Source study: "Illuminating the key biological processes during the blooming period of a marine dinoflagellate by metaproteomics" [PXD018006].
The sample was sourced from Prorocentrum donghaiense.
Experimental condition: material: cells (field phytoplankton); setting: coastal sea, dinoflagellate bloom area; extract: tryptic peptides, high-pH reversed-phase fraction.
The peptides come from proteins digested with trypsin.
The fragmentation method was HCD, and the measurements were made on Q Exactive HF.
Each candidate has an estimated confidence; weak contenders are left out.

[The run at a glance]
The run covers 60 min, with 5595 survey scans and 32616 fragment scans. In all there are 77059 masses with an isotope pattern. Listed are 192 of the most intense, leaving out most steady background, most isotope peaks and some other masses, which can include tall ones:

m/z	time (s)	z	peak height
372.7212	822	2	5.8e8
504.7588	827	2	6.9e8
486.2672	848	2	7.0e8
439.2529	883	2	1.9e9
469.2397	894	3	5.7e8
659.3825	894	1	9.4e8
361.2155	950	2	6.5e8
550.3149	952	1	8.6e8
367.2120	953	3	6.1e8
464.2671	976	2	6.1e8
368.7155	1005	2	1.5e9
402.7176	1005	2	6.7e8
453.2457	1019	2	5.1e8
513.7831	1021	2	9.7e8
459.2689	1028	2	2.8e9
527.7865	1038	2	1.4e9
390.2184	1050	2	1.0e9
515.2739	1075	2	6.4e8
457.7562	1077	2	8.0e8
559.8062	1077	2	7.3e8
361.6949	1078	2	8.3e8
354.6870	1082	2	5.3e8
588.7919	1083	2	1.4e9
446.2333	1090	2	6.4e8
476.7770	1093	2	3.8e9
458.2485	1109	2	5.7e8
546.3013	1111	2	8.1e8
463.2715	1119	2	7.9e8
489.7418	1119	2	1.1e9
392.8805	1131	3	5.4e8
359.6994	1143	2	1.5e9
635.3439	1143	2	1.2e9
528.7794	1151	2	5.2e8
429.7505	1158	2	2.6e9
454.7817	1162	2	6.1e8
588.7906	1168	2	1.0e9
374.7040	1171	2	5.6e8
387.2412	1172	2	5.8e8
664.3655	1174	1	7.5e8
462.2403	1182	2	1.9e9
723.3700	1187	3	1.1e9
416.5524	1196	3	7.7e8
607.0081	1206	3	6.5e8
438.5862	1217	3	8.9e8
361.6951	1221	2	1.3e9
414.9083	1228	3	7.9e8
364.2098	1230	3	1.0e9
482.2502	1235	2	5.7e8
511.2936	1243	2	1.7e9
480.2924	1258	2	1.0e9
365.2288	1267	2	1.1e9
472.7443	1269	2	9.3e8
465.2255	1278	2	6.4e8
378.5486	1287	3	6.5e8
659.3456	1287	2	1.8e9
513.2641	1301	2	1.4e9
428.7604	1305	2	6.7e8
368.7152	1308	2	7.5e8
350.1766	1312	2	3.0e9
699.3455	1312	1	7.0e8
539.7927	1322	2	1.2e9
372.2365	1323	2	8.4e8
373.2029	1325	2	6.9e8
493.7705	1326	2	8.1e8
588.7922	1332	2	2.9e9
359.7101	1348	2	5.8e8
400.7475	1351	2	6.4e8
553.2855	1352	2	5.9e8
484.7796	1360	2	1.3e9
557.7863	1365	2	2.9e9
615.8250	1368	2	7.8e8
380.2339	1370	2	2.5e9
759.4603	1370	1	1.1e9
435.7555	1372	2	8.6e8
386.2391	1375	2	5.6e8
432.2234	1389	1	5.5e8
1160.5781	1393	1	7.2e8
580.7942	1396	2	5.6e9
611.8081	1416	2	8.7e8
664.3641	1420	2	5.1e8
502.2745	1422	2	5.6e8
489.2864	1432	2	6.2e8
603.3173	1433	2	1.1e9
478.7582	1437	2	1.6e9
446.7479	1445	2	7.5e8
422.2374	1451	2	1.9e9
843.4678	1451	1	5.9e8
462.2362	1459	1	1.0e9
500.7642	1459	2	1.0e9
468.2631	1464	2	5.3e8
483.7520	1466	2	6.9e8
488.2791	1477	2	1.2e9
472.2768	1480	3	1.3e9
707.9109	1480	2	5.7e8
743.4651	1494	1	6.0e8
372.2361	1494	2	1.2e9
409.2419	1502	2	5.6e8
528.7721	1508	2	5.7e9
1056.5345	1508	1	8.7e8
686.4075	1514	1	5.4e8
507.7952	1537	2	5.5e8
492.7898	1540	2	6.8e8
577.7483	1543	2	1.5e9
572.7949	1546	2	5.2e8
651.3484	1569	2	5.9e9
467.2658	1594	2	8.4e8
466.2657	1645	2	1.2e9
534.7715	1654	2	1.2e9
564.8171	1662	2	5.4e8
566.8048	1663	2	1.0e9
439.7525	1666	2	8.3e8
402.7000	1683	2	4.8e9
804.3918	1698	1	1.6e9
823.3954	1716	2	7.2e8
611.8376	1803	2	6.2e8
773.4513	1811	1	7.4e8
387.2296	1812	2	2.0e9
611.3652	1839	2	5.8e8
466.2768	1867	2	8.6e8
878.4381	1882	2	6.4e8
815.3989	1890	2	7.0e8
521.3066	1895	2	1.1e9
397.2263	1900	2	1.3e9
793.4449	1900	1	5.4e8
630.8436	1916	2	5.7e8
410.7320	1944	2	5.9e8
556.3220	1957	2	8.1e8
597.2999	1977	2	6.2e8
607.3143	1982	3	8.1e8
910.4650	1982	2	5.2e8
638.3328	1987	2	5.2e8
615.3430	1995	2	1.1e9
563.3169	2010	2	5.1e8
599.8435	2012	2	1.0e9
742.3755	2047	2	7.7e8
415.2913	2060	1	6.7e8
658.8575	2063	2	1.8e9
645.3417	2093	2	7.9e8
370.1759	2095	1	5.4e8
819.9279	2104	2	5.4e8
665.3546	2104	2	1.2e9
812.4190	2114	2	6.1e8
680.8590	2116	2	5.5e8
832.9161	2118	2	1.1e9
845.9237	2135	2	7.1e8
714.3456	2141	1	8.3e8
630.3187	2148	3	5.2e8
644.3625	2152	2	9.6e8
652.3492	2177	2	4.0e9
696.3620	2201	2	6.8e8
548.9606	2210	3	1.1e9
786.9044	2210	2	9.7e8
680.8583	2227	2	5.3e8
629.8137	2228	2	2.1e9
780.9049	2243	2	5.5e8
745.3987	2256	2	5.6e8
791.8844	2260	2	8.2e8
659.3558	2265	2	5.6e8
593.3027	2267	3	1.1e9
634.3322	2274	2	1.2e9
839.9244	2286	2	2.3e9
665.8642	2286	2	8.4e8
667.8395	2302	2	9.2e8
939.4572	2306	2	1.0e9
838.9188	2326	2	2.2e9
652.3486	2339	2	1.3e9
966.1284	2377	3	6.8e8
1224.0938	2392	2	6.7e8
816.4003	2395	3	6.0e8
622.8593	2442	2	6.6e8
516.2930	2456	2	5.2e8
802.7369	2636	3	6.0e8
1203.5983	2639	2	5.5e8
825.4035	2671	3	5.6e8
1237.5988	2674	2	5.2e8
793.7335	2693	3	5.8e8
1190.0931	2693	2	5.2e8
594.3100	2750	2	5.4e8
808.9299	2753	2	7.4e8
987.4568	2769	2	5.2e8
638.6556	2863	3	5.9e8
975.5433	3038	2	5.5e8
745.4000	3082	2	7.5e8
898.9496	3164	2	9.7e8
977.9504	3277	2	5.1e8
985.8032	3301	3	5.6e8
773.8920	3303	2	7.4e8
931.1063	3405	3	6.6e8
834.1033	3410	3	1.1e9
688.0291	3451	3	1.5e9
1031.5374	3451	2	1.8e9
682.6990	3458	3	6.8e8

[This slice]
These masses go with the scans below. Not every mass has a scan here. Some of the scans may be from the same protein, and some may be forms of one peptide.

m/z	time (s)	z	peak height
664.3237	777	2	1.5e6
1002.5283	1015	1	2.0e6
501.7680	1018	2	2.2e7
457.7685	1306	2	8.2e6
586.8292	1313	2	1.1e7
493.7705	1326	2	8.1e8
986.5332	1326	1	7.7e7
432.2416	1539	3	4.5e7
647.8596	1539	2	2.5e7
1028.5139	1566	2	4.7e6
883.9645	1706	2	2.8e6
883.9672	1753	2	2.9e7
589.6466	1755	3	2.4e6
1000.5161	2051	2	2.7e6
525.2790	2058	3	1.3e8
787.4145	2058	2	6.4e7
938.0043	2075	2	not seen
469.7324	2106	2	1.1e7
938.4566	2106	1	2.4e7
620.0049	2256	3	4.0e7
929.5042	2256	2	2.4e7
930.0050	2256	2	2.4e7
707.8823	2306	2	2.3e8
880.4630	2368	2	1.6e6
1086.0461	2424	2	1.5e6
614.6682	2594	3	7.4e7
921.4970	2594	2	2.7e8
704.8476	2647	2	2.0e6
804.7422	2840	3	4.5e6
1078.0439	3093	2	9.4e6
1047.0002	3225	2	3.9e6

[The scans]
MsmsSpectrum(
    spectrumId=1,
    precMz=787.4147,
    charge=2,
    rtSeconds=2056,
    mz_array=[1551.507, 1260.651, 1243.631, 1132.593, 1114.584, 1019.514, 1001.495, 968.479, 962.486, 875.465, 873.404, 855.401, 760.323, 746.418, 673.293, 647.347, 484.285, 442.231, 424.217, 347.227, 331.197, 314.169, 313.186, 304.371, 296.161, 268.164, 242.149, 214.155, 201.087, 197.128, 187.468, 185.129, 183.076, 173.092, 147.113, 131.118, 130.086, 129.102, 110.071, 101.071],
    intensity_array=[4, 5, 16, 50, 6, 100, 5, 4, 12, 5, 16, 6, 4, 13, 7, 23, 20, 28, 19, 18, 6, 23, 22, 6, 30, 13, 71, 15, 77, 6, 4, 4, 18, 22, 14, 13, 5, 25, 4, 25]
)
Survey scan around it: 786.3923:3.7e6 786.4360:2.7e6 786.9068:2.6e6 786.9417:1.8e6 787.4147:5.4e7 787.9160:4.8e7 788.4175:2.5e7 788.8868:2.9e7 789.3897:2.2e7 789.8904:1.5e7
Best match: EALQIGSEVYHSLK
Confidence: firm
Also possible: none
Assigned peaks:
m/z 147.113: y1 +K
m/z 347.227: y3 +SL
m/z 484.285: y4 +H
m/z 647.347: y5 +Y
m/z 746.418: y6 +V
m/z 875.465: y7 +E
m/z 962.486: y8 +S
m/z 1019.514: y9 +G
m/z 1132.593: y10 +I
m/z 1260.651: y11 +Q
m/z 201.087: b2 +EA
m/z 314.169: b3 +L
m/z 442.231: b4 +Q
m/z 129.102: y1-H2O
m/z 130.086: y1-NH3
m/z 1001.495: y9-H2O
m/z 1114.584: y10-H2O
m/z 1243.631: y11-NH3
m/z 183.076: b2-H2O
m/z 296.161: b3-H2O
m/z 424.217: b4-H2O
m/z 173.092: a2
m/z 185.129: internal-AL
m/z 214.155: internal-LQ-CO
m/z 242.149: internal-LQ
m/z 313.186: internal-ALQ
m/z 101.071: imm. Q
m/z 110.071: imm. H

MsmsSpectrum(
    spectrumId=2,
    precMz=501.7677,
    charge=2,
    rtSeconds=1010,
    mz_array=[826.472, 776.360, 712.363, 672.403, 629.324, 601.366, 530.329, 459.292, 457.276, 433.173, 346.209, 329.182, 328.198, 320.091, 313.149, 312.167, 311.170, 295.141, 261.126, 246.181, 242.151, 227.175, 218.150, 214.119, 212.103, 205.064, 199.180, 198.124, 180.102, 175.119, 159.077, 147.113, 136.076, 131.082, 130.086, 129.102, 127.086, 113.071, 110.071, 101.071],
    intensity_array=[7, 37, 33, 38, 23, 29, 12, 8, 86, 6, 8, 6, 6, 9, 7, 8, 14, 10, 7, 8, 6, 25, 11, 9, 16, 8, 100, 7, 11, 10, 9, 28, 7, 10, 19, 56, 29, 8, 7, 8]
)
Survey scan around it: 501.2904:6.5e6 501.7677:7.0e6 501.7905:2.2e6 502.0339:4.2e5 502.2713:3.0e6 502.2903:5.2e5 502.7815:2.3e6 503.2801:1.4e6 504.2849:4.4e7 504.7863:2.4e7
Best match: IIM[Oxidation]GDPNVK
Confidence: firm
Also possible: none
Assigned peaks:
m/z 147.113: y1 +K
m/z 246.181: y2 +V
m/z 457.276: y4 +PN
m/z 629.324: y6 +GD
m/z 776.360: y7 +M[Oxidation]
m/z 227.175: b2 +II
m/z 129.102: y1-H2O
m/z 130.086: y1-NH3
m/z 712.363: y7-CH4SO
m/z 199.180: a2
m/z 205.064: internal-M[Oxidation]G
m/z 212.103: internal-PN
m/z 214.119: internal-NV
m/z 261.126: internal-IM[Oxidation]
m/z 311.170: internal-PNV
m/z 320.091: internal-M[Oxidation]GD
m/z 433.173: internal-IM[Oxidation]GD

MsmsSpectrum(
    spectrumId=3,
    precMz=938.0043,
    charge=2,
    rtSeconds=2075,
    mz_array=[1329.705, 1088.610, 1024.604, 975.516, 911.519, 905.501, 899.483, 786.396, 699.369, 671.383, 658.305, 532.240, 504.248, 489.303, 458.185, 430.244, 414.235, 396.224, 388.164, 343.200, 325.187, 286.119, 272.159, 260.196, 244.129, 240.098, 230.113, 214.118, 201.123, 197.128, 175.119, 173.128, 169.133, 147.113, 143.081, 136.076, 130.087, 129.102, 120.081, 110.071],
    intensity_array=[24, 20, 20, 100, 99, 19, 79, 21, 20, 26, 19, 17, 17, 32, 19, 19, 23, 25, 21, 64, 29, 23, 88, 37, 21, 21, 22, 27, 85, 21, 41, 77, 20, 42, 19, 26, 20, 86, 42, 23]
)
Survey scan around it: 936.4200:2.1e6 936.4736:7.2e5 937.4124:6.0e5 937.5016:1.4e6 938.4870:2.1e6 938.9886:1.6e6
Best match: SIAAAEDKIPM[Oxidation]LETQLK at M+1
Confidence: good
Also possible: none
Assigned peaks:
m/z 147.113: y1 +K
m/z 260.196: y2 +L
m/z 489.303: y4 +TQ
m/z 975.516: y8
m/z 1088.610: y9 +I
m/z 201.123: b2 +SI
m/z 272.159: b3 +A
m/z 343.200: b4 +A
m/z 414.235: b5 +A
m/z 658.305: b7 +ED
m/z 786.396: b8 +K
m/z 899.483: b9 +I
m/z 129.102: y1-H2O
m/z 130.087: y1-NH3
m/z 911.519: y8-CH4SO
m/z 1024.604: y9-CH4SO
m/z 325.187: b4-H2O
m/z 396.224: b5-H2O
m/z 173.128: a2
m/z 905.501: precursor-CH4SO++
m/z 143.081: internal-AA
m/z 214.118: internal-AAA
m/z 230.113: internal-TQ
m/z 244.129: internal-DK

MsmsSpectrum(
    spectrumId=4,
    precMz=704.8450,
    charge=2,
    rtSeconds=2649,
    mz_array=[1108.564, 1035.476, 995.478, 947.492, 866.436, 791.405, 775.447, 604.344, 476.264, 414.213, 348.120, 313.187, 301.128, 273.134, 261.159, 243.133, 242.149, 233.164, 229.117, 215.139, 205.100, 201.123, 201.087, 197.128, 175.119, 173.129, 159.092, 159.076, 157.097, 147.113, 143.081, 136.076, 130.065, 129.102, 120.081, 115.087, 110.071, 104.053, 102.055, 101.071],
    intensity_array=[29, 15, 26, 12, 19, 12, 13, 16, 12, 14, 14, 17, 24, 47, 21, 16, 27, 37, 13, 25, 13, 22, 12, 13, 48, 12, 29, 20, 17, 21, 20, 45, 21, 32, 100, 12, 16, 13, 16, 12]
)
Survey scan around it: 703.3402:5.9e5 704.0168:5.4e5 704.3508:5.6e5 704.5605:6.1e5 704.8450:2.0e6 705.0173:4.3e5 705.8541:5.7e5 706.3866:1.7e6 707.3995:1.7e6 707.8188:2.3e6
Best match: NWLEFDQTLSR
Confidence: firm
Also possible: none
Assigned peaks:
m/z 175.119: y1 +R
m/z 604.344: y5
m/z 866.436: y7 +FD
m/z 995.478: y8 +E
m/z 1108.564: y9 +L
m/z 301.128: b2 +NW
m/z 414.213: b3 +L
m/z 273.134: a2
m/z 101.071: imm. Q
m/z 102.055: imm. E
m/z 120.081: imm. F
m/z 159.092: imm. W

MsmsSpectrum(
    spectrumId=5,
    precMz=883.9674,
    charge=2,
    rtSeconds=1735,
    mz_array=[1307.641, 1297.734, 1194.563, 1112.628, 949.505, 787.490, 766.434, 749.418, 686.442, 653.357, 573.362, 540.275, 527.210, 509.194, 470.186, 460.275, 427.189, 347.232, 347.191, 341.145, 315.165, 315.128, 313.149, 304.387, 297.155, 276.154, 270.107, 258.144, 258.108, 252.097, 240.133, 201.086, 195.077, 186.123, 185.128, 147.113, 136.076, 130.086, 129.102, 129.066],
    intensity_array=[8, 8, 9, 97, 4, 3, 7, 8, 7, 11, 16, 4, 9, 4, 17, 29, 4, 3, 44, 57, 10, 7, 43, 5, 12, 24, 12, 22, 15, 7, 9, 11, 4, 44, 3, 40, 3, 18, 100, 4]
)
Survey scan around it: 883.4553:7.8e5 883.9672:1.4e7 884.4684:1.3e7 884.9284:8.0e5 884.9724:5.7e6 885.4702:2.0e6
Best match: [Gln->pyro-Glu]-QTGAEGKPNNTLLLAEK
Confidence: firm
Also possible: none
Assigned peaks:
m/z 147.113: y1 +K
m/z 276.154: y2 +E
m/z 347.191: y3 +A
m/z 460.275: y4 +L
m/z 573.362: y5 +L
m/z 686.442: y6 +L
m/z 787.490: y7 +T
m/z 1112.628: y10 +PNN
m/z 1297.734: y12 +GK
m/z 749.418: y14++ +AE
m/z 270.107: b3 +[Gln->pyro-Glu]-QTG
m/z 341.145: b4 +A
m/z 470.186: b5 +E
m/z 527.210: b6 +G
m/z 1194.563: b12
m/z 129.102: y1-H2O
m/z 130.086: y1-NH3
m/z 258.144: y2-H2O
m/z 195.077: b2-H2O
m/z 252.097: b3-H2O
m/z 509.194: b6-H2O
m/z 313.149: a4
m/z 129.066: internal-GA
m/z 185.128: internal-LA
m/z 186.123: internal-GK
m/z 201.086: internal-AE
m/z 258.108: internal-GAE
m/z 297.155: internal-EGK-H2O
m/z 315.128: internal-GAEG
m/z 315.165: internal-EGK
m/z 427.189: internal-PNNT
m/z 540.275: internal-PNNTL
m/z 653.357: internal-PNNTLL

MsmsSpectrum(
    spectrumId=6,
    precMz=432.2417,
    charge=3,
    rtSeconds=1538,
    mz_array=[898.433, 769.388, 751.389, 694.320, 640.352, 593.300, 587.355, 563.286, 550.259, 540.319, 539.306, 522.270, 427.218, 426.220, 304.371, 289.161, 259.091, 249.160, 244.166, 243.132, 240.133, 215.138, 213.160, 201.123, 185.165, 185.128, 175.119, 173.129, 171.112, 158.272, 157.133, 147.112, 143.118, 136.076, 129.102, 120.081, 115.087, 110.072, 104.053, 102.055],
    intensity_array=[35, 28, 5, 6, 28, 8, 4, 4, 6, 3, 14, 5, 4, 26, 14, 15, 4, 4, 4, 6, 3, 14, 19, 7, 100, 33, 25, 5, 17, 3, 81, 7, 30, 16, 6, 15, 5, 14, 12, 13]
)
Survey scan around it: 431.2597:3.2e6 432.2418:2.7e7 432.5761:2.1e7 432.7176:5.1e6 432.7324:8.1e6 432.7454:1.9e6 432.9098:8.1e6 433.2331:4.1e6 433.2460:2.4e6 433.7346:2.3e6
Best match: LVALEETLHNR
Confidence: firm
Also possible: none
Assigned peaks:
m/z 175.119: y1 +R
m/z 289.161: y2 +N
m/z 426.220: y3 +H
m/z 539.306: y4 +L
m/z 640.352: y5 +T
m/z 769.388: y6 +E
m/z 898.433: y7 +E
m/z 213.160: b2 +LV
m/z 751.389: y6-H2O
m/z 185.165: a2
m/z 143.118: internal-VA-CO
m/z 157.133: internal-AL-CO
m/z 171.112: internal-VA
m/z 185.128: internal-AL
m/z 215.138: internal-TL
m/z 243.132: internal-LE
m/z 259.091: internal-EE
m/z 102.055: imm. E
m/z 110.072: imm. H

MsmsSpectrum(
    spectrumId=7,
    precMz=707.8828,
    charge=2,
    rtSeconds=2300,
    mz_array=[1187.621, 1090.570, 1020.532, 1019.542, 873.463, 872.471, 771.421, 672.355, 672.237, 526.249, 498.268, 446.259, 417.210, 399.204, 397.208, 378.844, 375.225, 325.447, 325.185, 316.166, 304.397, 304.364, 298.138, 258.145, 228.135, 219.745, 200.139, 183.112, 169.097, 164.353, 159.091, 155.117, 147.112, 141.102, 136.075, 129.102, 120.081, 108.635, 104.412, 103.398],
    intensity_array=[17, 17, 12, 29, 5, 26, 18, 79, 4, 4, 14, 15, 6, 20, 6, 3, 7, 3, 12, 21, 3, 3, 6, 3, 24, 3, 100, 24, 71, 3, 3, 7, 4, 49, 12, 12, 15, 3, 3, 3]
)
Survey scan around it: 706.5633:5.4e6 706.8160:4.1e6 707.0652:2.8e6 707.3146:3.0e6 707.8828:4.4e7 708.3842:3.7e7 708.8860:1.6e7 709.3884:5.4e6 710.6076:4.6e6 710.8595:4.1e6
Best match: no confident match

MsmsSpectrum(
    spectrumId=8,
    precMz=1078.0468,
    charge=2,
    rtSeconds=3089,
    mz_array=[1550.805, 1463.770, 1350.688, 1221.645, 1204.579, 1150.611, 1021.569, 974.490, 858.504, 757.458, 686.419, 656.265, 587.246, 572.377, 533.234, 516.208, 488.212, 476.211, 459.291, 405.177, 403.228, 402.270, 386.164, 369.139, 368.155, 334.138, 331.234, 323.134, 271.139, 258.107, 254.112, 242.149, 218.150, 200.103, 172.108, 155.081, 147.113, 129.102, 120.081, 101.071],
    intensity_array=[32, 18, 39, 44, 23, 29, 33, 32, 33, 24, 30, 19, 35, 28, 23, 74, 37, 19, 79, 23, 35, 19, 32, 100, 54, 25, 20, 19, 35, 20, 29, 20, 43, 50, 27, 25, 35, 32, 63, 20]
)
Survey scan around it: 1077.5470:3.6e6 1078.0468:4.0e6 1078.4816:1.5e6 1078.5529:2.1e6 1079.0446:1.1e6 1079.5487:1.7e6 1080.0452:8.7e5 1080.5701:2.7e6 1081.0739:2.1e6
Best match: QAADFASLEAEYTANIGAIAK at M+1
Confidence: firm
Also possible: none
Assigned peaks:
m/z 147.113: y1 +K
m/z 218.150: y2 +A
m/z 331.234: y3 +I
m/z 402.270: y4 +A
m/z 459.291: y5 +G
m/z 572.377: y6 +I
m/z 686.419: y7 +N
m/z 757.458: y8 +A
m/z 858.504: y9 +T
m/z 1021.569: y10 +Y
m/z 1150.611: y11 +E
m/z 1221.645: y12 +A
m/z 1350.688: y13 +E
m/z 1463.770: y14 +L
m/z 1550.805: y15 +S
m/z 200.103: b2 +QA
m/z 271.139: b3 +A
m/z 386.164: b4 +D
m/z 533.234: b5 +F
m/z 129.102: y1-H2O
m/z 254.112: b3-NH3
m/z 368.155: b4-H2O
m/z 369.139: b4-NH3
m/z 516.208: b5-NH3
m/z 587.246: b6-NH3
m/z 101.071: a1
m/z 172.108: a2
m/z 242.149: internal-IGA
m/z 258.107: internal-AAD
m/z 334.138: internal-ADF
m/z 405.177: internal-AADF
m/z 120.081: imm. F

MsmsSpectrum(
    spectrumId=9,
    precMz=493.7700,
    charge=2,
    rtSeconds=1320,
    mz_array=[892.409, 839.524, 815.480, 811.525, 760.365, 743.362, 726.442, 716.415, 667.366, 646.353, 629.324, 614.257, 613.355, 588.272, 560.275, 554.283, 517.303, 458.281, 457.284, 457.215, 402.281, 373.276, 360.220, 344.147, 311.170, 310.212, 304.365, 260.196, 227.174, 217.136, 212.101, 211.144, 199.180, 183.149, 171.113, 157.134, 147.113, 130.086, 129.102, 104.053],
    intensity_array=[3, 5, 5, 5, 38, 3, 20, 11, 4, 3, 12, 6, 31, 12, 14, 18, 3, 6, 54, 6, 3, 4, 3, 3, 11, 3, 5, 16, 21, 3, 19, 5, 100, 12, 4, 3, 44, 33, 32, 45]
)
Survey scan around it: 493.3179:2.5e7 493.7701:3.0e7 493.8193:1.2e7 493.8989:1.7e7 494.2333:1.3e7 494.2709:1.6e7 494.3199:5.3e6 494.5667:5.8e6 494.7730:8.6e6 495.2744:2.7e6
Against scan 2, the neutral mass is about 16.00 Da lighter. The peaks in common include scan 2's b2, y1 and y6. Moved by the same mass: that scan's y7 to 760.365.
Best match: IIMGDPNVK
Confidence: firm
Also possible: none
Assigned peaks:
m/z 147.113: y1 +K
m/z 360.220: y3 +NV
m/z 629.324: y6 +GDP
m/z 760.365: y7 +M
m/z 227.174: b2 +II
m/z 129.102: y1-H2O
m/z 130.086: y1-NH3
m/z 199.180: a2
m/z 212.101: internal-PN
m/z 311.170: internal-PNV
m/z 104.053: imm. M

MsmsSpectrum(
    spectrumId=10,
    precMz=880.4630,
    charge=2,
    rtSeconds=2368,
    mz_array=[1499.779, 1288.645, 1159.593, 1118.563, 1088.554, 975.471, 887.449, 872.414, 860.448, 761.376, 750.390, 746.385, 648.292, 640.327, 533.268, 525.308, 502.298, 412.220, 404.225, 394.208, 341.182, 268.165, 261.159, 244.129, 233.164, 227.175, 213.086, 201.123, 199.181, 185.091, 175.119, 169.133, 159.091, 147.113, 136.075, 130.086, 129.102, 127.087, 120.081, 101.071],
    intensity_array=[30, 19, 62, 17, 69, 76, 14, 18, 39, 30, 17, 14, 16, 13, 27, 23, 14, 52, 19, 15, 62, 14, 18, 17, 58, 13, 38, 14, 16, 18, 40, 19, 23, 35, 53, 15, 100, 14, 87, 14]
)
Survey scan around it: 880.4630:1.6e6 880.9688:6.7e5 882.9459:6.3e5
Best match: FLPDKAIDVLDETGAR
Confidence: firm
Also possible: none
Assigned peaks:
m/z 175.119: y1 +R
m/z 404.225: y4 +TGA
m/z 533.268: y5 +E
m/z 648.292: y6 +D
m/z 761.376: y7 +L
m/z 860.448: y8 +V
m/z 975.471: y9 +D
m/z 1088.554: y10 +I
m/z 1159.593: y11 +A
m/z 1499.779: y14 +PDK
m/z 750.390: y14++
m/z 261.159: b2 +FL
m/z 233.164: a2
m/z 185.091: internal-PD-CO
m/z 213.086: internal-PD
m/z 244.129: internal-DK
m/z 341.182: internal-PDK
m/z 412.220: internal-PDKA
m/z 640.327: internal-PDKAID
m/z 120.081: imm. F

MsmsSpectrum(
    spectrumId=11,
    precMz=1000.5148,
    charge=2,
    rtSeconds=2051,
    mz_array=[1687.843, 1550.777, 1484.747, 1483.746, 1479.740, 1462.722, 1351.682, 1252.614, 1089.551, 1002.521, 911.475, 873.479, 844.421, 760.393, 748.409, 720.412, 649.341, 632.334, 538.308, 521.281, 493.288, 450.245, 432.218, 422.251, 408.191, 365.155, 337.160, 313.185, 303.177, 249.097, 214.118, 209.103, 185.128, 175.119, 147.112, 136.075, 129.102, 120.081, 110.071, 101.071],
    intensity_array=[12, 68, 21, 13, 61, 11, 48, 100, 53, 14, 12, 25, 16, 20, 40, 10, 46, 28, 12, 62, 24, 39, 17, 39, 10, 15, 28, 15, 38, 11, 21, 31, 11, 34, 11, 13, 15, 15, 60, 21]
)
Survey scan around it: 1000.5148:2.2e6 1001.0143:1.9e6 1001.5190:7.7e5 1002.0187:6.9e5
Best match: IAQHAQVYSELQSLEQR
Confidence: firm
Also possible: none
Assigned peaks:
m/z 175.119: y1 +R
m/z 303.177: y2 +Q
m/z 432.218: y3 +E
m/z 632.334: y5 +SL
m/z 760.393: y6 +Q
m/z 873.479: y7 +L
m/z 1002.521: y8 +E
m/z 1089.551: y9 +S
m/z 1252.614: y10 +Y
m/z 1351.682: y11 +V
m/z 1479.740: y12 +Q
m/z 1550.777: y13 +A
m/z 1687.843: y14 +H
m/z 844.421: y14++
m/z 185.128: b2 +IA
m/z 313.185: b3 +Q
m/z 450.245: b4 +H
m/z 521.281: b5 +A
m/z 649.341: b6 +Q
m/z 748.409: b7 +V
m/z 911.475: b8 +Y
m/z 1462.722: y12-NH3
m/z 422.251: a4
m/z 493.288: a5
m/z 720.412: a7
m/z 209.103: internal-HA
m/z 337.160: internal-AQH
m/z 101.071: imm. Q
m/z 110.071: imm. H
m/z 136.075: imm. Y

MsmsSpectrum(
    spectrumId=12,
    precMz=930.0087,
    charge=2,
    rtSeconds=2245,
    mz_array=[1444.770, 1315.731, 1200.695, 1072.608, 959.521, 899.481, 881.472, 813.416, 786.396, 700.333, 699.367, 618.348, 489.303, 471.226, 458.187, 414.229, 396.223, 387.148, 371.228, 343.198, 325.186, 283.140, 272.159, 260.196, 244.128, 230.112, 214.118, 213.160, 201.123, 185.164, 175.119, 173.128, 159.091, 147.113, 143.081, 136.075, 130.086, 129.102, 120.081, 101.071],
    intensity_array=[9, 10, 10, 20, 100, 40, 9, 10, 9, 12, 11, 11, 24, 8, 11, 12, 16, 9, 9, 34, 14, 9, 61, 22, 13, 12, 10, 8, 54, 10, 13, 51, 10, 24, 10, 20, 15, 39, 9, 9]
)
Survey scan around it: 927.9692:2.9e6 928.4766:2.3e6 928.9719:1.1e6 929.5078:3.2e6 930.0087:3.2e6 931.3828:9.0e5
Best match: SIAAAEDKIPMLETQLK at M+1
Confidence: firm
Also possible: none
Assigned peaks:
m/z 147.113: y1 +K
m/z 260.196: y2 +L
m/z 489.303: y4 +TQ
m/z 618.348: y5 +E
m/z 959.521: y8 +PML
m/z 1072.608: y9 +I
m/z 1200.695: y10 +K
m/z 1315.731: y11 +D
m/z 1444.770: y12 +E
m/z 201.123: b2 +SI
m/z 272.159: b3 +A
m/z 343.198: b4 +A
m/z 414.229: b5 +A
m/z 786.396: b8 +EDK
m/z 899.481: b9 +I
m/z 129.102: y1-H2O
m/z 130.086: y1-NH3
m/z 371.228: y3-NH3
m/z 325.186: b4-H2O
m/z 396.223: b5-H2O
m/z 881.472: b9-H2O
m/z 173.128: a2
m/z 143.081: internal-AA
m/z 214.118: internal-AAA
m/z 230.112: internal-TQ
m/z 244.128: internal-DK
m/z 387.148: internal-AAED
m/z 471.226: internal-PMLE
m/z 700.333: internal-PMLETQ
m/z 101.071: imm. Q

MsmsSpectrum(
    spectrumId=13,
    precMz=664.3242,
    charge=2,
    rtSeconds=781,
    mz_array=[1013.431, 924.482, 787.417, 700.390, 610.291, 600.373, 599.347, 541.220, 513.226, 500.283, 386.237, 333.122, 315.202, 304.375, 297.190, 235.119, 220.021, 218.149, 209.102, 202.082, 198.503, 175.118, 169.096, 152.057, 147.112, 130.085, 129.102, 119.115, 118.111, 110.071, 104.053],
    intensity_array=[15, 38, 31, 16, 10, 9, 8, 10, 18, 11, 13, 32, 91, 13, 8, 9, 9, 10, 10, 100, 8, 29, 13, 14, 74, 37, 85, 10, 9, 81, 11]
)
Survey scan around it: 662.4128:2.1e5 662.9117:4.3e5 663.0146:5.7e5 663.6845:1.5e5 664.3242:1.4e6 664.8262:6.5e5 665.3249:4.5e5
Best match: SNMAHSTVNAPAK
Confidence: firm
Also possible: none
Assigned peaks:
m/z 147.112: y1 +K
m/z 218.149: y2 +A
m/z 315.202: y3 +P
m/z 386.237: y4 +A
m/z 500.283: y5 +N
m/z 599.347: y6 +V
m/z 700.390: y7 +T
m/z 787.417: y8 +S
m/z 924.482: y9 +H
m/z 202.082: b2 +SN
m/z 333.122: b3 +M
m/z 541.220: b5 +AH
m/z 1013.431: b10
m/z 129.102: y1-H2O
m/z 130.085: y1-NH3
m/z 297.190: y3-H2O
m/z 513.226: a5
m/z 169.096: internal-AP
m/z 209.102: internal-AH
m/z 104.053: imm. M
m/z 110.071: imm. H

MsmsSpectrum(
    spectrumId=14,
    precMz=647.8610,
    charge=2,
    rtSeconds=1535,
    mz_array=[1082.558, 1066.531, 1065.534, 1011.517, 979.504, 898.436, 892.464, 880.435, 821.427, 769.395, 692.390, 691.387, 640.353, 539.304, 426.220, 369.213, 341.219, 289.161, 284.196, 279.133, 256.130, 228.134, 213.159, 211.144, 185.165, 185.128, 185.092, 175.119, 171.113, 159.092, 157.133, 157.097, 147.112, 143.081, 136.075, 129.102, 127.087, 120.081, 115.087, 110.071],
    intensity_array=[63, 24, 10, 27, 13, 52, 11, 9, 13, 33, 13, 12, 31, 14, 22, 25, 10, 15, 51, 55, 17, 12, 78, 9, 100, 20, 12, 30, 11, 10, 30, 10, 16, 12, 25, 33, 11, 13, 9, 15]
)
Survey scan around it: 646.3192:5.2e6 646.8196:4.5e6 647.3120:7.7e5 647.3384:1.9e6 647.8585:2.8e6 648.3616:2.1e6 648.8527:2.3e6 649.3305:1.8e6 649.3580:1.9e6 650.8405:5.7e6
Same neutral mass as scan 6, at another charge and at about the same time. Recurring here: scan 6's b2, y1, y2, y3, y4, y5, y6 and y7.
Best match: LVALEETLHNR
Confidence: firm
Also possible: none
Assigned peaks:
m/z 175.119: y1 +R
m/z 289.161: y2 +N
m/z 426.220: y3 +H
m/z 539.304: y4 +L
m/z 640.353: y5 +T
m/z 769.395: y6 +E
m/z 898.436: y7 +E
m/z 1011.517: y8 +L
m/z 1082.558: y9 +A
m/z 213.159: b2 +LV
m/z 284.196: b3 +A
m/z 1065.534: y9-NH3
m/z 185.165: a2
m/z 157.133: internal-AL-CO
m/z 171.113: internal-VA
m/z 185.128: internal-AL
m/z 110.071: imm. H

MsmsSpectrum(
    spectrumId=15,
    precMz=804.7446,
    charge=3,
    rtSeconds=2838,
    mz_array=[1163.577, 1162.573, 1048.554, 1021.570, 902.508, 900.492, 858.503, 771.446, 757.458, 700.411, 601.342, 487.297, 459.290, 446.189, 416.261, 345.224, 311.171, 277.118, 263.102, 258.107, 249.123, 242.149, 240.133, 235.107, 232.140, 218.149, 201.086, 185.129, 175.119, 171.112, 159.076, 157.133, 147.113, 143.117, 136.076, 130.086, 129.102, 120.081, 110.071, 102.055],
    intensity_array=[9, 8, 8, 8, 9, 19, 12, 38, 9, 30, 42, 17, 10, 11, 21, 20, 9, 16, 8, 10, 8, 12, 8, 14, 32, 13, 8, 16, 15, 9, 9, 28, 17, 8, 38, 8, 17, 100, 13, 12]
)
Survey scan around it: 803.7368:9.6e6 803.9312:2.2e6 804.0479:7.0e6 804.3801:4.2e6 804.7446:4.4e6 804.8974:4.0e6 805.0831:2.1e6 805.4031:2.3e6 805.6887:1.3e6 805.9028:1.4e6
Best match: EKQAADFASLEAEYTANIGAIAK at M+1
Confidence: good
Also possible: none
Assigned peaks:
m/z 147.113: y1 +K
m/z 218.149: y2 +A
m/z 459.290: y5 +GAI
m/z 757.458: y8 +ANI
m/z 858.503: y9 +T
m/z 1021.570: y10 +Y
m/z 129.102: y1-H2O
m/z 130.086: y1-NH3
m/z 240.133: b2-H2O
m/z 102.055: a1
m/z 242.149: internal-IGA
m/z 258.107: internal-AAD
m/z 120.081: imm. F
m/z 136.076: imm. Y

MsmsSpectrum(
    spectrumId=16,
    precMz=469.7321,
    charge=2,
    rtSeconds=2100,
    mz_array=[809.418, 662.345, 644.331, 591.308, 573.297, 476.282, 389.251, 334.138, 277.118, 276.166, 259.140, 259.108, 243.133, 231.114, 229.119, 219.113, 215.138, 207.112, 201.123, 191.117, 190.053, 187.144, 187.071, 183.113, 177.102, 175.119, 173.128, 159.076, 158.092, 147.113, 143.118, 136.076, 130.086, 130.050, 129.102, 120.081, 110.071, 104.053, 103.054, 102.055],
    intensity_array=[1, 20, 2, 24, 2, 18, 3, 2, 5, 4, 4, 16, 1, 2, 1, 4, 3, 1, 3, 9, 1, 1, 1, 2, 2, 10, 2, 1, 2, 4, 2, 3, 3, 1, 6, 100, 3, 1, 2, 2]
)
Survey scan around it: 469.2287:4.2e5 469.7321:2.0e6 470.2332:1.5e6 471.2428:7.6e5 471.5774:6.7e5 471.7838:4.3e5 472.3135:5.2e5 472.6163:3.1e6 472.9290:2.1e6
Best match: [Acetyl]-SFADSLTR
Confidence: firm
Also possible: none
Assigned peaks:
m/z 175.119: y1 +R
m/z 276.166: y2 +T
m/z 389.251: y3 +L
m/z 476.282: y4 +S
m/z 591.308: y5 +D
m/z 662.345: y6 +A
m/z 809.418: y7 +F
m/z 130.050: b1 +[Acetyl]-S
m/z 277.118: b2 +F
m/z 158.092: y1-NH3
m/z 259.140: y2-NH3
m/z 573.297: y5-H2O
m/z 644.331: y6-H2O
m/z 259.108: b2-H2O
m/z 102.055: a1
m/z 159.076: internal-AD-CO
m/z 173.128: internal-SL-CO
m/z 183.113: internal-SL-H2O
m/z 187.071: internal-AD
m/z 187.144: internal-LT-CO
m/z 191.117: internal-FA-CO
m/z 201.123: internal-SL
m/z 215.138: internal-LT
m/z 219.113: internal-FA
m/z 334.138: internal-FAD
m/z 120.081: imm. F

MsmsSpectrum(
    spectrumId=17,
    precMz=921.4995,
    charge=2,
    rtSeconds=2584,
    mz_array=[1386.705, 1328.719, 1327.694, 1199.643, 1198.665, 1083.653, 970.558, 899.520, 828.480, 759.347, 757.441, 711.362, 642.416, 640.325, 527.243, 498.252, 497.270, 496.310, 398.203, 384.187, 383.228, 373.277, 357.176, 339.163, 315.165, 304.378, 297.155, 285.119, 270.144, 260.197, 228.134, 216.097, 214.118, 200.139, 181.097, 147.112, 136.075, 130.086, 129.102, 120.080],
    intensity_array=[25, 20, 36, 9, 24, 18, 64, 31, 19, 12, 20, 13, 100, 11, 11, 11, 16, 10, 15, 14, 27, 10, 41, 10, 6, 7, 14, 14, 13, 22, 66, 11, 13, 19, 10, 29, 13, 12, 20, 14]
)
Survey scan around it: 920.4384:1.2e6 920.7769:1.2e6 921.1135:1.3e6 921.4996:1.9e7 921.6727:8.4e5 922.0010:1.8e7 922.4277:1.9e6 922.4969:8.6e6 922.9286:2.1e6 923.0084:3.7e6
Best match: VGGTSIEDIAAADPTAIIK
Confidence: firm
Also possible: none
Assigned peaks:
m/z 147.112: y1 +K
m/z 260.197: y2 +I
m/z 373.277: y3 +I
m/z 642.416: y6 +PTA
m/z 757.441: y7 +D
m/z 828.480: y8 +A
m/z 899.520: y9 +A
m/z 970.558: y10 +A
m/z 1083.653: y11 +I
m/z 1198.665: y12 +D
m/z 1327.694: y13 +E
m/z 214.118: b3 +VGG
m/z 315.165: b4 +T
m/z 759.347: b8
m/z 130.086: y1-NH3
m/z 297.155: b4-H2O
m/z 384.187: b5-H2O
m/z 497.270: b6-H2O
m/z 129.102: a2
m/z 216.097: internal-GGT
m/z 270.144: internal-PTA
m/z 383.228: internal-PTAI
m/z 496.310: internal-PTAII

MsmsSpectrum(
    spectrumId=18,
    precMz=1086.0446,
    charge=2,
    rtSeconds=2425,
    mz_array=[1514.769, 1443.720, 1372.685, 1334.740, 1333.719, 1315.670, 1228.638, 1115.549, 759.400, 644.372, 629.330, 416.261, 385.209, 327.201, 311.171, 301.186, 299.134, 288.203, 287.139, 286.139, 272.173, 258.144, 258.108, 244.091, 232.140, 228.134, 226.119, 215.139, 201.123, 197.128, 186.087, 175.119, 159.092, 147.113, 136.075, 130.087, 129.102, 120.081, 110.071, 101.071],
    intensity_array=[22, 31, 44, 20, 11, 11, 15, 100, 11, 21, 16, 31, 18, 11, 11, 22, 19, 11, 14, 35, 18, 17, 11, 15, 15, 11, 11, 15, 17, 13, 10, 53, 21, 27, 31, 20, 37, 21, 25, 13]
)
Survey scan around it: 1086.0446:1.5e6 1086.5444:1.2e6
Best match: LTANEQAAGSLPQMDLDQLR
Confidence: firm
Also possible: none
Assigned peaks:
m/z 175.119: y1 +R
m/z 288.203: y2 +L
m/z 416.261: y3 +Q
m/z 644.372: y5 +LD
m/z 759.400: y6 +D
m/z 1115.549: y9 +PQM
m/z 1228.638: y10 +L
m/z 1315.670: y11 +S
m/z 1372.685: y12 +G
m/z 1443.720: y13 +A
m/z 1514.769: y14 +A
m/z 215.139: b2 +LT
m/z 197.128: b2-H2O
m/z 186.087: internal-AN
m/z 201.123: internal-SL
m/z 226.119: internal-PQ
m/z 244.091: internal-NE
m/z 258.108: internal-EQ
m/z 258.144: internal-GSL
m/z 101.071: imm. Q

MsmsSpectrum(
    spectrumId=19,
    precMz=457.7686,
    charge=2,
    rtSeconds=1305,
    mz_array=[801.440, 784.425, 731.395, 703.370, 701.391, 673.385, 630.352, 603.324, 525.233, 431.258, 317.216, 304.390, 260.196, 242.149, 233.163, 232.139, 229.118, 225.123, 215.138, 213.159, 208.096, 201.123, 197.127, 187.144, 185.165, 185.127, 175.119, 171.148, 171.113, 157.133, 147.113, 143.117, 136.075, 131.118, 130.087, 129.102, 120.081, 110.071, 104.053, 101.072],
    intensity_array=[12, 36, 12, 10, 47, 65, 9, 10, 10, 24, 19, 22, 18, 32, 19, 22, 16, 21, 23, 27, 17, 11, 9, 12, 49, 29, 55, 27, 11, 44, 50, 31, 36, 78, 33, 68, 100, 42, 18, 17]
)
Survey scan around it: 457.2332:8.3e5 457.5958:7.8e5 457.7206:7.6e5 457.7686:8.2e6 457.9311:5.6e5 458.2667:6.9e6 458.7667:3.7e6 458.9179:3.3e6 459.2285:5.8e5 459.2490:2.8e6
Best match: LQEINGLK
Confidence: firm
Also possible: none
Assigned peaks:
m/z 147.113: y1 +K
m/z 260.196: y2 +L
m/z 317.216: y3 +G
m/z 431.258: y4 +N
m/z 673.385: y6 +EI
m/z 801.440: y7 +Q
m/z 242.149: b2 +LQ
m/z 129.102: y1-H2O
m/z 130.087: y1-NH3
m/z 784.425: y7-NH3
m/z 225.123: b2-NH3
m/z 101.072: imm. Q

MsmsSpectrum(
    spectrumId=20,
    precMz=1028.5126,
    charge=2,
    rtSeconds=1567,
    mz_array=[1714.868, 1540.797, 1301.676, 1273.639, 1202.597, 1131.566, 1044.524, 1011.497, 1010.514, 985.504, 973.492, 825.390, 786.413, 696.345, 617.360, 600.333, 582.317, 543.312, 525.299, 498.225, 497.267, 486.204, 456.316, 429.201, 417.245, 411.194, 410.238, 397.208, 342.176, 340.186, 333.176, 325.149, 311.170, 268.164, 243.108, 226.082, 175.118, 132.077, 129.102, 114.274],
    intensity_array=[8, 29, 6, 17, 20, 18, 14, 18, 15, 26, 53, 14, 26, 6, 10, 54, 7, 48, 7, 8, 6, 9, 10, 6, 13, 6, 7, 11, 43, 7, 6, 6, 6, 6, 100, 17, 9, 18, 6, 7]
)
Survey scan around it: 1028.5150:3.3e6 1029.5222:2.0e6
Best match: NQVSSPGLAASAPSGDSIGAAAK
Confidence: fair
Also possible: none
Assigned peaks:
m/z 417.245: y5
m/z 617.360: y7 +SI
m/z 973.492: y11
m/z 1044.524: y12 +A
m/z 1131.566: y13 +S
m/z 1202.597: y14 +A
m/z 1273.639: y15 +A
m/z 1540.797: y18 +PGL
m/z 1714.868: y20 +SS
m/z 243.108: b2 +NQ
m/z 342.176: b3 +V
m/z 129.102: y1-H2O
m/z 600.333: y7-NH3
m/z 226.082: b2-NH3
m/z 325.149: b3-NH3
m/z 411.194: b4-H2O
m/z 498.225: b5-H2O
m/z 268.164: internal-PGL
m/z 410.238: internal-PGLAA
m/z 497.267: internal-PGLAAS

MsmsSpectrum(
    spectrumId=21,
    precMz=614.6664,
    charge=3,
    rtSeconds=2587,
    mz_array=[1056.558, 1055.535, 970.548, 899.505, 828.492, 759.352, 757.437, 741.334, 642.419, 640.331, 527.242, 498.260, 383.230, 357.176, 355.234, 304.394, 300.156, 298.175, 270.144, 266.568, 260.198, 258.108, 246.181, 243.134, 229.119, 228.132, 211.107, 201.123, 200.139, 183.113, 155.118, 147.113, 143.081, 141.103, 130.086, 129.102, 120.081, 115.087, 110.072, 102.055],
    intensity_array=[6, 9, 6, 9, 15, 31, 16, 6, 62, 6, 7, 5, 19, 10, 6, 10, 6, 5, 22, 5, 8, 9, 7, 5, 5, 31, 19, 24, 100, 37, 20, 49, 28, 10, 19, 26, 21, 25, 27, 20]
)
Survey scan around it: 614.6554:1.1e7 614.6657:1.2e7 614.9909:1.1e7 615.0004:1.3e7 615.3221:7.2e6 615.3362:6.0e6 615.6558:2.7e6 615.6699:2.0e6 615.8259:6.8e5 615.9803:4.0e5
Same neutral mass as scan 17, in a different charge state and at about the same time. Shared peaks include that scan's b8, y1, y2, y6, y7, y8, y9 and y10.
Best match: VGGTSIEDIAAADPTAIIK
Confidence: good
Also possible: none
Assigned peaks:
m/z 147.113: y1 +K
m/z 260.198: y2 +I
m/z 642.419: y6
m/z 757.437: y7 +D
m/z 828.492: y8 +A
m/z 899.505: y9 +A
m/z 970.548: y10 +A
m/z 759.352: b8
m/z 130.086: y1-NH3
m/z 741.334: b8-H2O
m/z 129.102: a2
m/z 258.108: internal-AAD
m/z 270.144: internal-PTA
m/z 300.156: internal-DIA
m/z 383.230: internal-PTAI
m/z 102.055: imm. E

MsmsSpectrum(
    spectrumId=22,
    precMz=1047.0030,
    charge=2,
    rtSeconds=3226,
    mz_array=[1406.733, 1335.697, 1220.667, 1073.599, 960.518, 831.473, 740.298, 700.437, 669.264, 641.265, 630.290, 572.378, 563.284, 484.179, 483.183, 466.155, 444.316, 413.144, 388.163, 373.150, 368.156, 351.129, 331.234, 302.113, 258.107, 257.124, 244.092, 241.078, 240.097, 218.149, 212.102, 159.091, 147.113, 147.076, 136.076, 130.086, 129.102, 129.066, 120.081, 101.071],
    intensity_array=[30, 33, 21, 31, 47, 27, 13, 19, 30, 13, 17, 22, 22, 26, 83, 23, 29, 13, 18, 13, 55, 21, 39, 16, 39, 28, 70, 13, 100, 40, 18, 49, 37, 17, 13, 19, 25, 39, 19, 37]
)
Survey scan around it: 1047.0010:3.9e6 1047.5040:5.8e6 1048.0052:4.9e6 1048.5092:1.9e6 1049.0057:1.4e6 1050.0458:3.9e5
Best match: EQQDWADFIEMQQILAK
Confidence: firm
Also possible: none
Assigned peaks:
m/z 147.113: y1 +K
m/z 218.149: y2 +A
m/z 331.234: y3 +L
m/z 444.316: y4 +I
m/z 572.378: y5 +Q
m/z 700.437: y6 +Q
m/z 831.473: y7 +M
m/z 960.518: y8 +E
m/z 1073.599: y9 +I
m/z 1220.667: y10 +F
m/z 1335.697: y11 +D
m/z 1406.733: y12 +A
m/z 258.107: b2 +EQ
m/z 129.102: y1-H2O
m/z 130.086: y1-NH3
m/z 240.097: b2-H2O
m/z 241.078: b2-NH3
m/z 368.156: b3-H2O
m/z 483.183: b4-H2O
m/z 669.264: b5-H2O
m/z 740.298: b6-H2O
m/z 244.092: internal-QD
m/z 257.124: internal-QQ
m/z 302.113: internal-DW
m/z 373.150: internal-DWA
m/z 388.163: internal-MQQ
m/z 101.071: imm. Q
m/z 120.081: imm. F
m/z 159.091: imm. W

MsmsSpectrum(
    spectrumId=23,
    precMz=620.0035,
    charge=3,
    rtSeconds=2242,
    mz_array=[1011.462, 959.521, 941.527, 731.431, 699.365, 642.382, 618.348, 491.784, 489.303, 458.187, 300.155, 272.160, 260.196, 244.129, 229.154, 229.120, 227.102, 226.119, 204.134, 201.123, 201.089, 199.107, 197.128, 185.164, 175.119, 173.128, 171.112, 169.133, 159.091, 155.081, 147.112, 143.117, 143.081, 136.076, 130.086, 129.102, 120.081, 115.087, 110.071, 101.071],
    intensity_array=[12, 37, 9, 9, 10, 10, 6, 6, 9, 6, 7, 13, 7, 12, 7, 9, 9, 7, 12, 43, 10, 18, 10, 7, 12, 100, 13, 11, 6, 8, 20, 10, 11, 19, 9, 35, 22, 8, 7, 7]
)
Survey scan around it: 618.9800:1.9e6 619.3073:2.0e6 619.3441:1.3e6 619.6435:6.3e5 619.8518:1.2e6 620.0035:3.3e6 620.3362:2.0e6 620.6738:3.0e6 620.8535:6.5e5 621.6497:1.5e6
Best match: SIAAAEDKIPMLETQLK
Confidence: firm
Also possible: none
Assigned peaks:
m/z 147.112: y1 +K
m/z 260.196: y2 +L
m/z 489.303: y4 +TQ
m/z 618.348: y5 +E
m/z 731.431: y6 +L
m/z 959.521: y8 +PM
m/z 201.123: b2 +SI
m/z 272.160: b3 +A
m/z 129.102: y1-H2O
m/z 130.086: y1-NH3
m/z 173.128: a2
m/z 115.087: internal-AA-CO
m/z 143.081: internal-AA
m/z 244.129: internal-DK
m/z 101.071: imm. Q

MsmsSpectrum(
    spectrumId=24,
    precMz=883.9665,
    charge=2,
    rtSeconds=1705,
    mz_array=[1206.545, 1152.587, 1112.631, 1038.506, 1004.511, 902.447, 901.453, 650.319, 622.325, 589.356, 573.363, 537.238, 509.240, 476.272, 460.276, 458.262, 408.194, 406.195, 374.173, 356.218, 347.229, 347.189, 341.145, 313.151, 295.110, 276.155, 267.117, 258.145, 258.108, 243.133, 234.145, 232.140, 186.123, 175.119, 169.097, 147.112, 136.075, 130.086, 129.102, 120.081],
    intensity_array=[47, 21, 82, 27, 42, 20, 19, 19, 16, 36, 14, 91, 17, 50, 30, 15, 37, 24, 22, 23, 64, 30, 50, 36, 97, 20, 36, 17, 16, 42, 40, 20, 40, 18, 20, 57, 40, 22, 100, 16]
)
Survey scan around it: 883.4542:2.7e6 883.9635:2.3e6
Same precursor as scan 5. Shared peaks include that scan's b4, y1, y2, y3, y4, y5 and y10.
Best match: [Gln->pyro-Glu]-QTGAEGKPNNTLLLAEK
Confidence: good
Also possible: none
Assigned peaks:
m/z 147.112: y1 +K
m/z 276.155: y2 +E
m/z 347.189: y3 +A
m/z 460.276: y4 +L
m/z 573.363: y5 +L
m/z 1112.631: y10
m/z 341.145: b4
m/z 129.102: y1-H2O
m/z 130.086: y1-NH3
m/z 258.145: y2-H2O
m/z 313.151: a4
m/z 258.108: internal-GAE

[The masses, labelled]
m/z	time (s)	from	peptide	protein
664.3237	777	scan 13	SNMAHSTVNAPAK	phosphopyruvate hydratase (A0ABN9UTW9)
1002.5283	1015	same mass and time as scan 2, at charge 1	IIM[Oxidation]GDPNVK	Succinate--CoA ligase [ADP-forming] subunit beta, mitochondrial (A0ABN9VWU7)
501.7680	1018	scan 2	IIM[Oxidation]GDPNVK	Succinate--CoA ligase [ADP-forming] subunit beta, mitochondrial (A0ABN9VWU7)
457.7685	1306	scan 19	LQEINGLK	2'-phosphotransferase (A0ABN9RP14)
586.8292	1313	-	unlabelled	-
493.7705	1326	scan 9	IIMGDPNVK	Succinate--CoA ligase [ADP-forming] subunit beta, mitochondrial (A0ABN9VWU7)
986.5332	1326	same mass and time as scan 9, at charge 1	IIMGDPNVK	Succinate--CoA ligase [ADP-forming] subunit beta, mitochondrial (A0ABN9VWU7)
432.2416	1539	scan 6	LVALEETLHNR	Clp R domain-containing protein (A0ABN9WV57)
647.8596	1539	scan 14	LVALEETLHNR	Clp R domain-containing protein (A0ABN9WV57)
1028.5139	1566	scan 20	NQVSSPGLAASAPSGDSIGAAAK (uncertain)	-
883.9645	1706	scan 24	[Gln->pyro-Glu]-QTGAEGKPNNTLLLAEK	Succinate--CoA ligase [ADP-forming] subunit beta, mitochondrial (A0ABN9VWU7)
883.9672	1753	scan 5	[Gln->pyro-Glu]-QTGAEGKPNNTLLLAEK	Succinate--CoA ligase [ADP-forming] subunit beta, mitochondrial (A0ABN9VWU7)
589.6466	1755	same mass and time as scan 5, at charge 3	[Gln->pyro-Glu]-QTGAEGKPNNTLLLAEK	Succinate--CoA ligase [ADP-forming] subunit beta, mitochondrial (A0ABN9VWU7)
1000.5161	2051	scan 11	IAQHAQVYSELQSLEQR	2'-phosphotransferase (A0ABN9RP14)
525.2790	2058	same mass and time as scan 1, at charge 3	EALQIGSEVYHSLK	a variant or close relative of phosphopyruvate hydratase (A0ABN9UTW9)
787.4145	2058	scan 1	EALQIGSEVYHSLK	a variant or close relative of phosphopyruvate hydratase (A0ABN9UTW9)
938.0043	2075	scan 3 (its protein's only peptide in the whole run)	SIAAAEDKIPM[Oxidation]LETQLK at M+1	Uncharacterized protein (A0ABN9XJ59) (rests on one peptide)
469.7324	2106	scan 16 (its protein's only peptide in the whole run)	[Acetyl]-SFADSLTR	Uncharacterized protein (A0ABN9PWD2) (rests on one peptide)
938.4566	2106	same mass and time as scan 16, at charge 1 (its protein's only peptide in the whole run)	[Acetyl]-SFADSLTR	Uncharacterized protein (A0ABN9PWD2) (rests on one peptide)
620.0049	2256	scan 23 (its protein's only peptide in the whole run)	SIAAAEDKIPMLETQLK	Uncharacterized protein (A0ABN9XJ59) (rests on one peptide)
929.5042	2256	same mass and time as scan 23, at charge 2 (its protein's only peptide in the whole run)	SIAAAEDKIPMLETQLK	Uncharacterized protein (A0ABN9XJ59) (rests on one peptide)
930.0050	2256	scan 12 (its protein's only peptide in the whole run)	SIAAAEDKIPMLETQLK at M+1	Uncharacterized protein (A0ABN9XJ59) (rests on one peptide)
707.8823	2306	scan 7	unlabelled	-
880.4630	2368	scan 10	FLPDKAIDVLDETGAR	Clp R domain-containing protein (A0ABN9WV57)
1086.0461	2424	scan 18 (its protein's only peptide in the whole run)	LTANEQAAGSLPQMDLDQLR	Uncharacterized protein (A0ABN9WWB4) (rests on one peptide)
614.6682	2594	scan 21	VGGTSIEDIAAADPTAIIK	Succinate--CoA ligase [ADP-forming] subunit beta, mitochondrial (A0ABN9VWU7)
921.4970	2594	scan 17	VGGTSIEDIAAADPTAIIK	Succinate--CoA ligase [ADP-forming] subunit beta, mitochondrial (A0ABN9VWU7)
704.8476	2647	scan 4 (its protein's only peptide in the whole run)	NWLEFDQTLSR	EF-hand domain-containing protein (A0ABN9V3C9) (rests on one peptide)
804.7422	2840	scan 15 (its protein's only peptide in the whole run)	EKQAADFASLEAEYTANIGAIAK at M+1	Uncharacterized protein (A0ABN9XJ59) (rests on one peptide)
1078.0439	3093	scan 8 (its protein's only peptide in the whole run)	QAADFASLEAEYTANIGAIAK at M+1	Uncharacterized protein (A0ABN9XJ59) (rests on one peptide)
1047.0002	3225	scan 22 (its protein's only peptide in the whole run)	EQQDWADFIEMQQILAK	Uncharacterized protein (A0ABN9UK53) (rests on one peptide)

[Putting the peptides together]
- Scans 1 and 13: 2 peptides of phosphopyruvate hydratase (PCOR1329_LOCUS51639, A0ABN9UTW9, Prorocentrum cordatum) or of its close relatives.
- Scans 2, 5, 9, 17, 21 and 24: 3 peptides of Succinate--CoA ligase [ADP-forming] subunit beta, mitochondrial (PCOR1329_LOCUS61974, A0ABN9VWU7, Prorocentrum cordatum). These scans cover residues 123-139, 166-184 and 342-350 of its 428 residues.
- Scans 3, 8, 12, 15 and 23: 3 peptides of Uncharacterized protein (PCOR1329_LOCUS77269, A0ABN9XJ59, Prorocentrum cordatum). These scans cover residues 38-54 and 89-111 of its 121 residues.
- Scans 6, 10 and 14: 2 peptides of Clp R domain-containing protein (PCOR1329_LOCUS69694, A0ABN9WV57, Prorocentrum cordatum). These scans cover residues 444-459 and 592-602 of its 629 residues.
- Scans 11 and 19: 2 peptides of 2'-phosphotransferase (PCOR1329_LOCUS22109, A0ABN9RP14, Prorocentrum cordatum). These scans cover residues 370-377 and 394-410 of its 535 residues.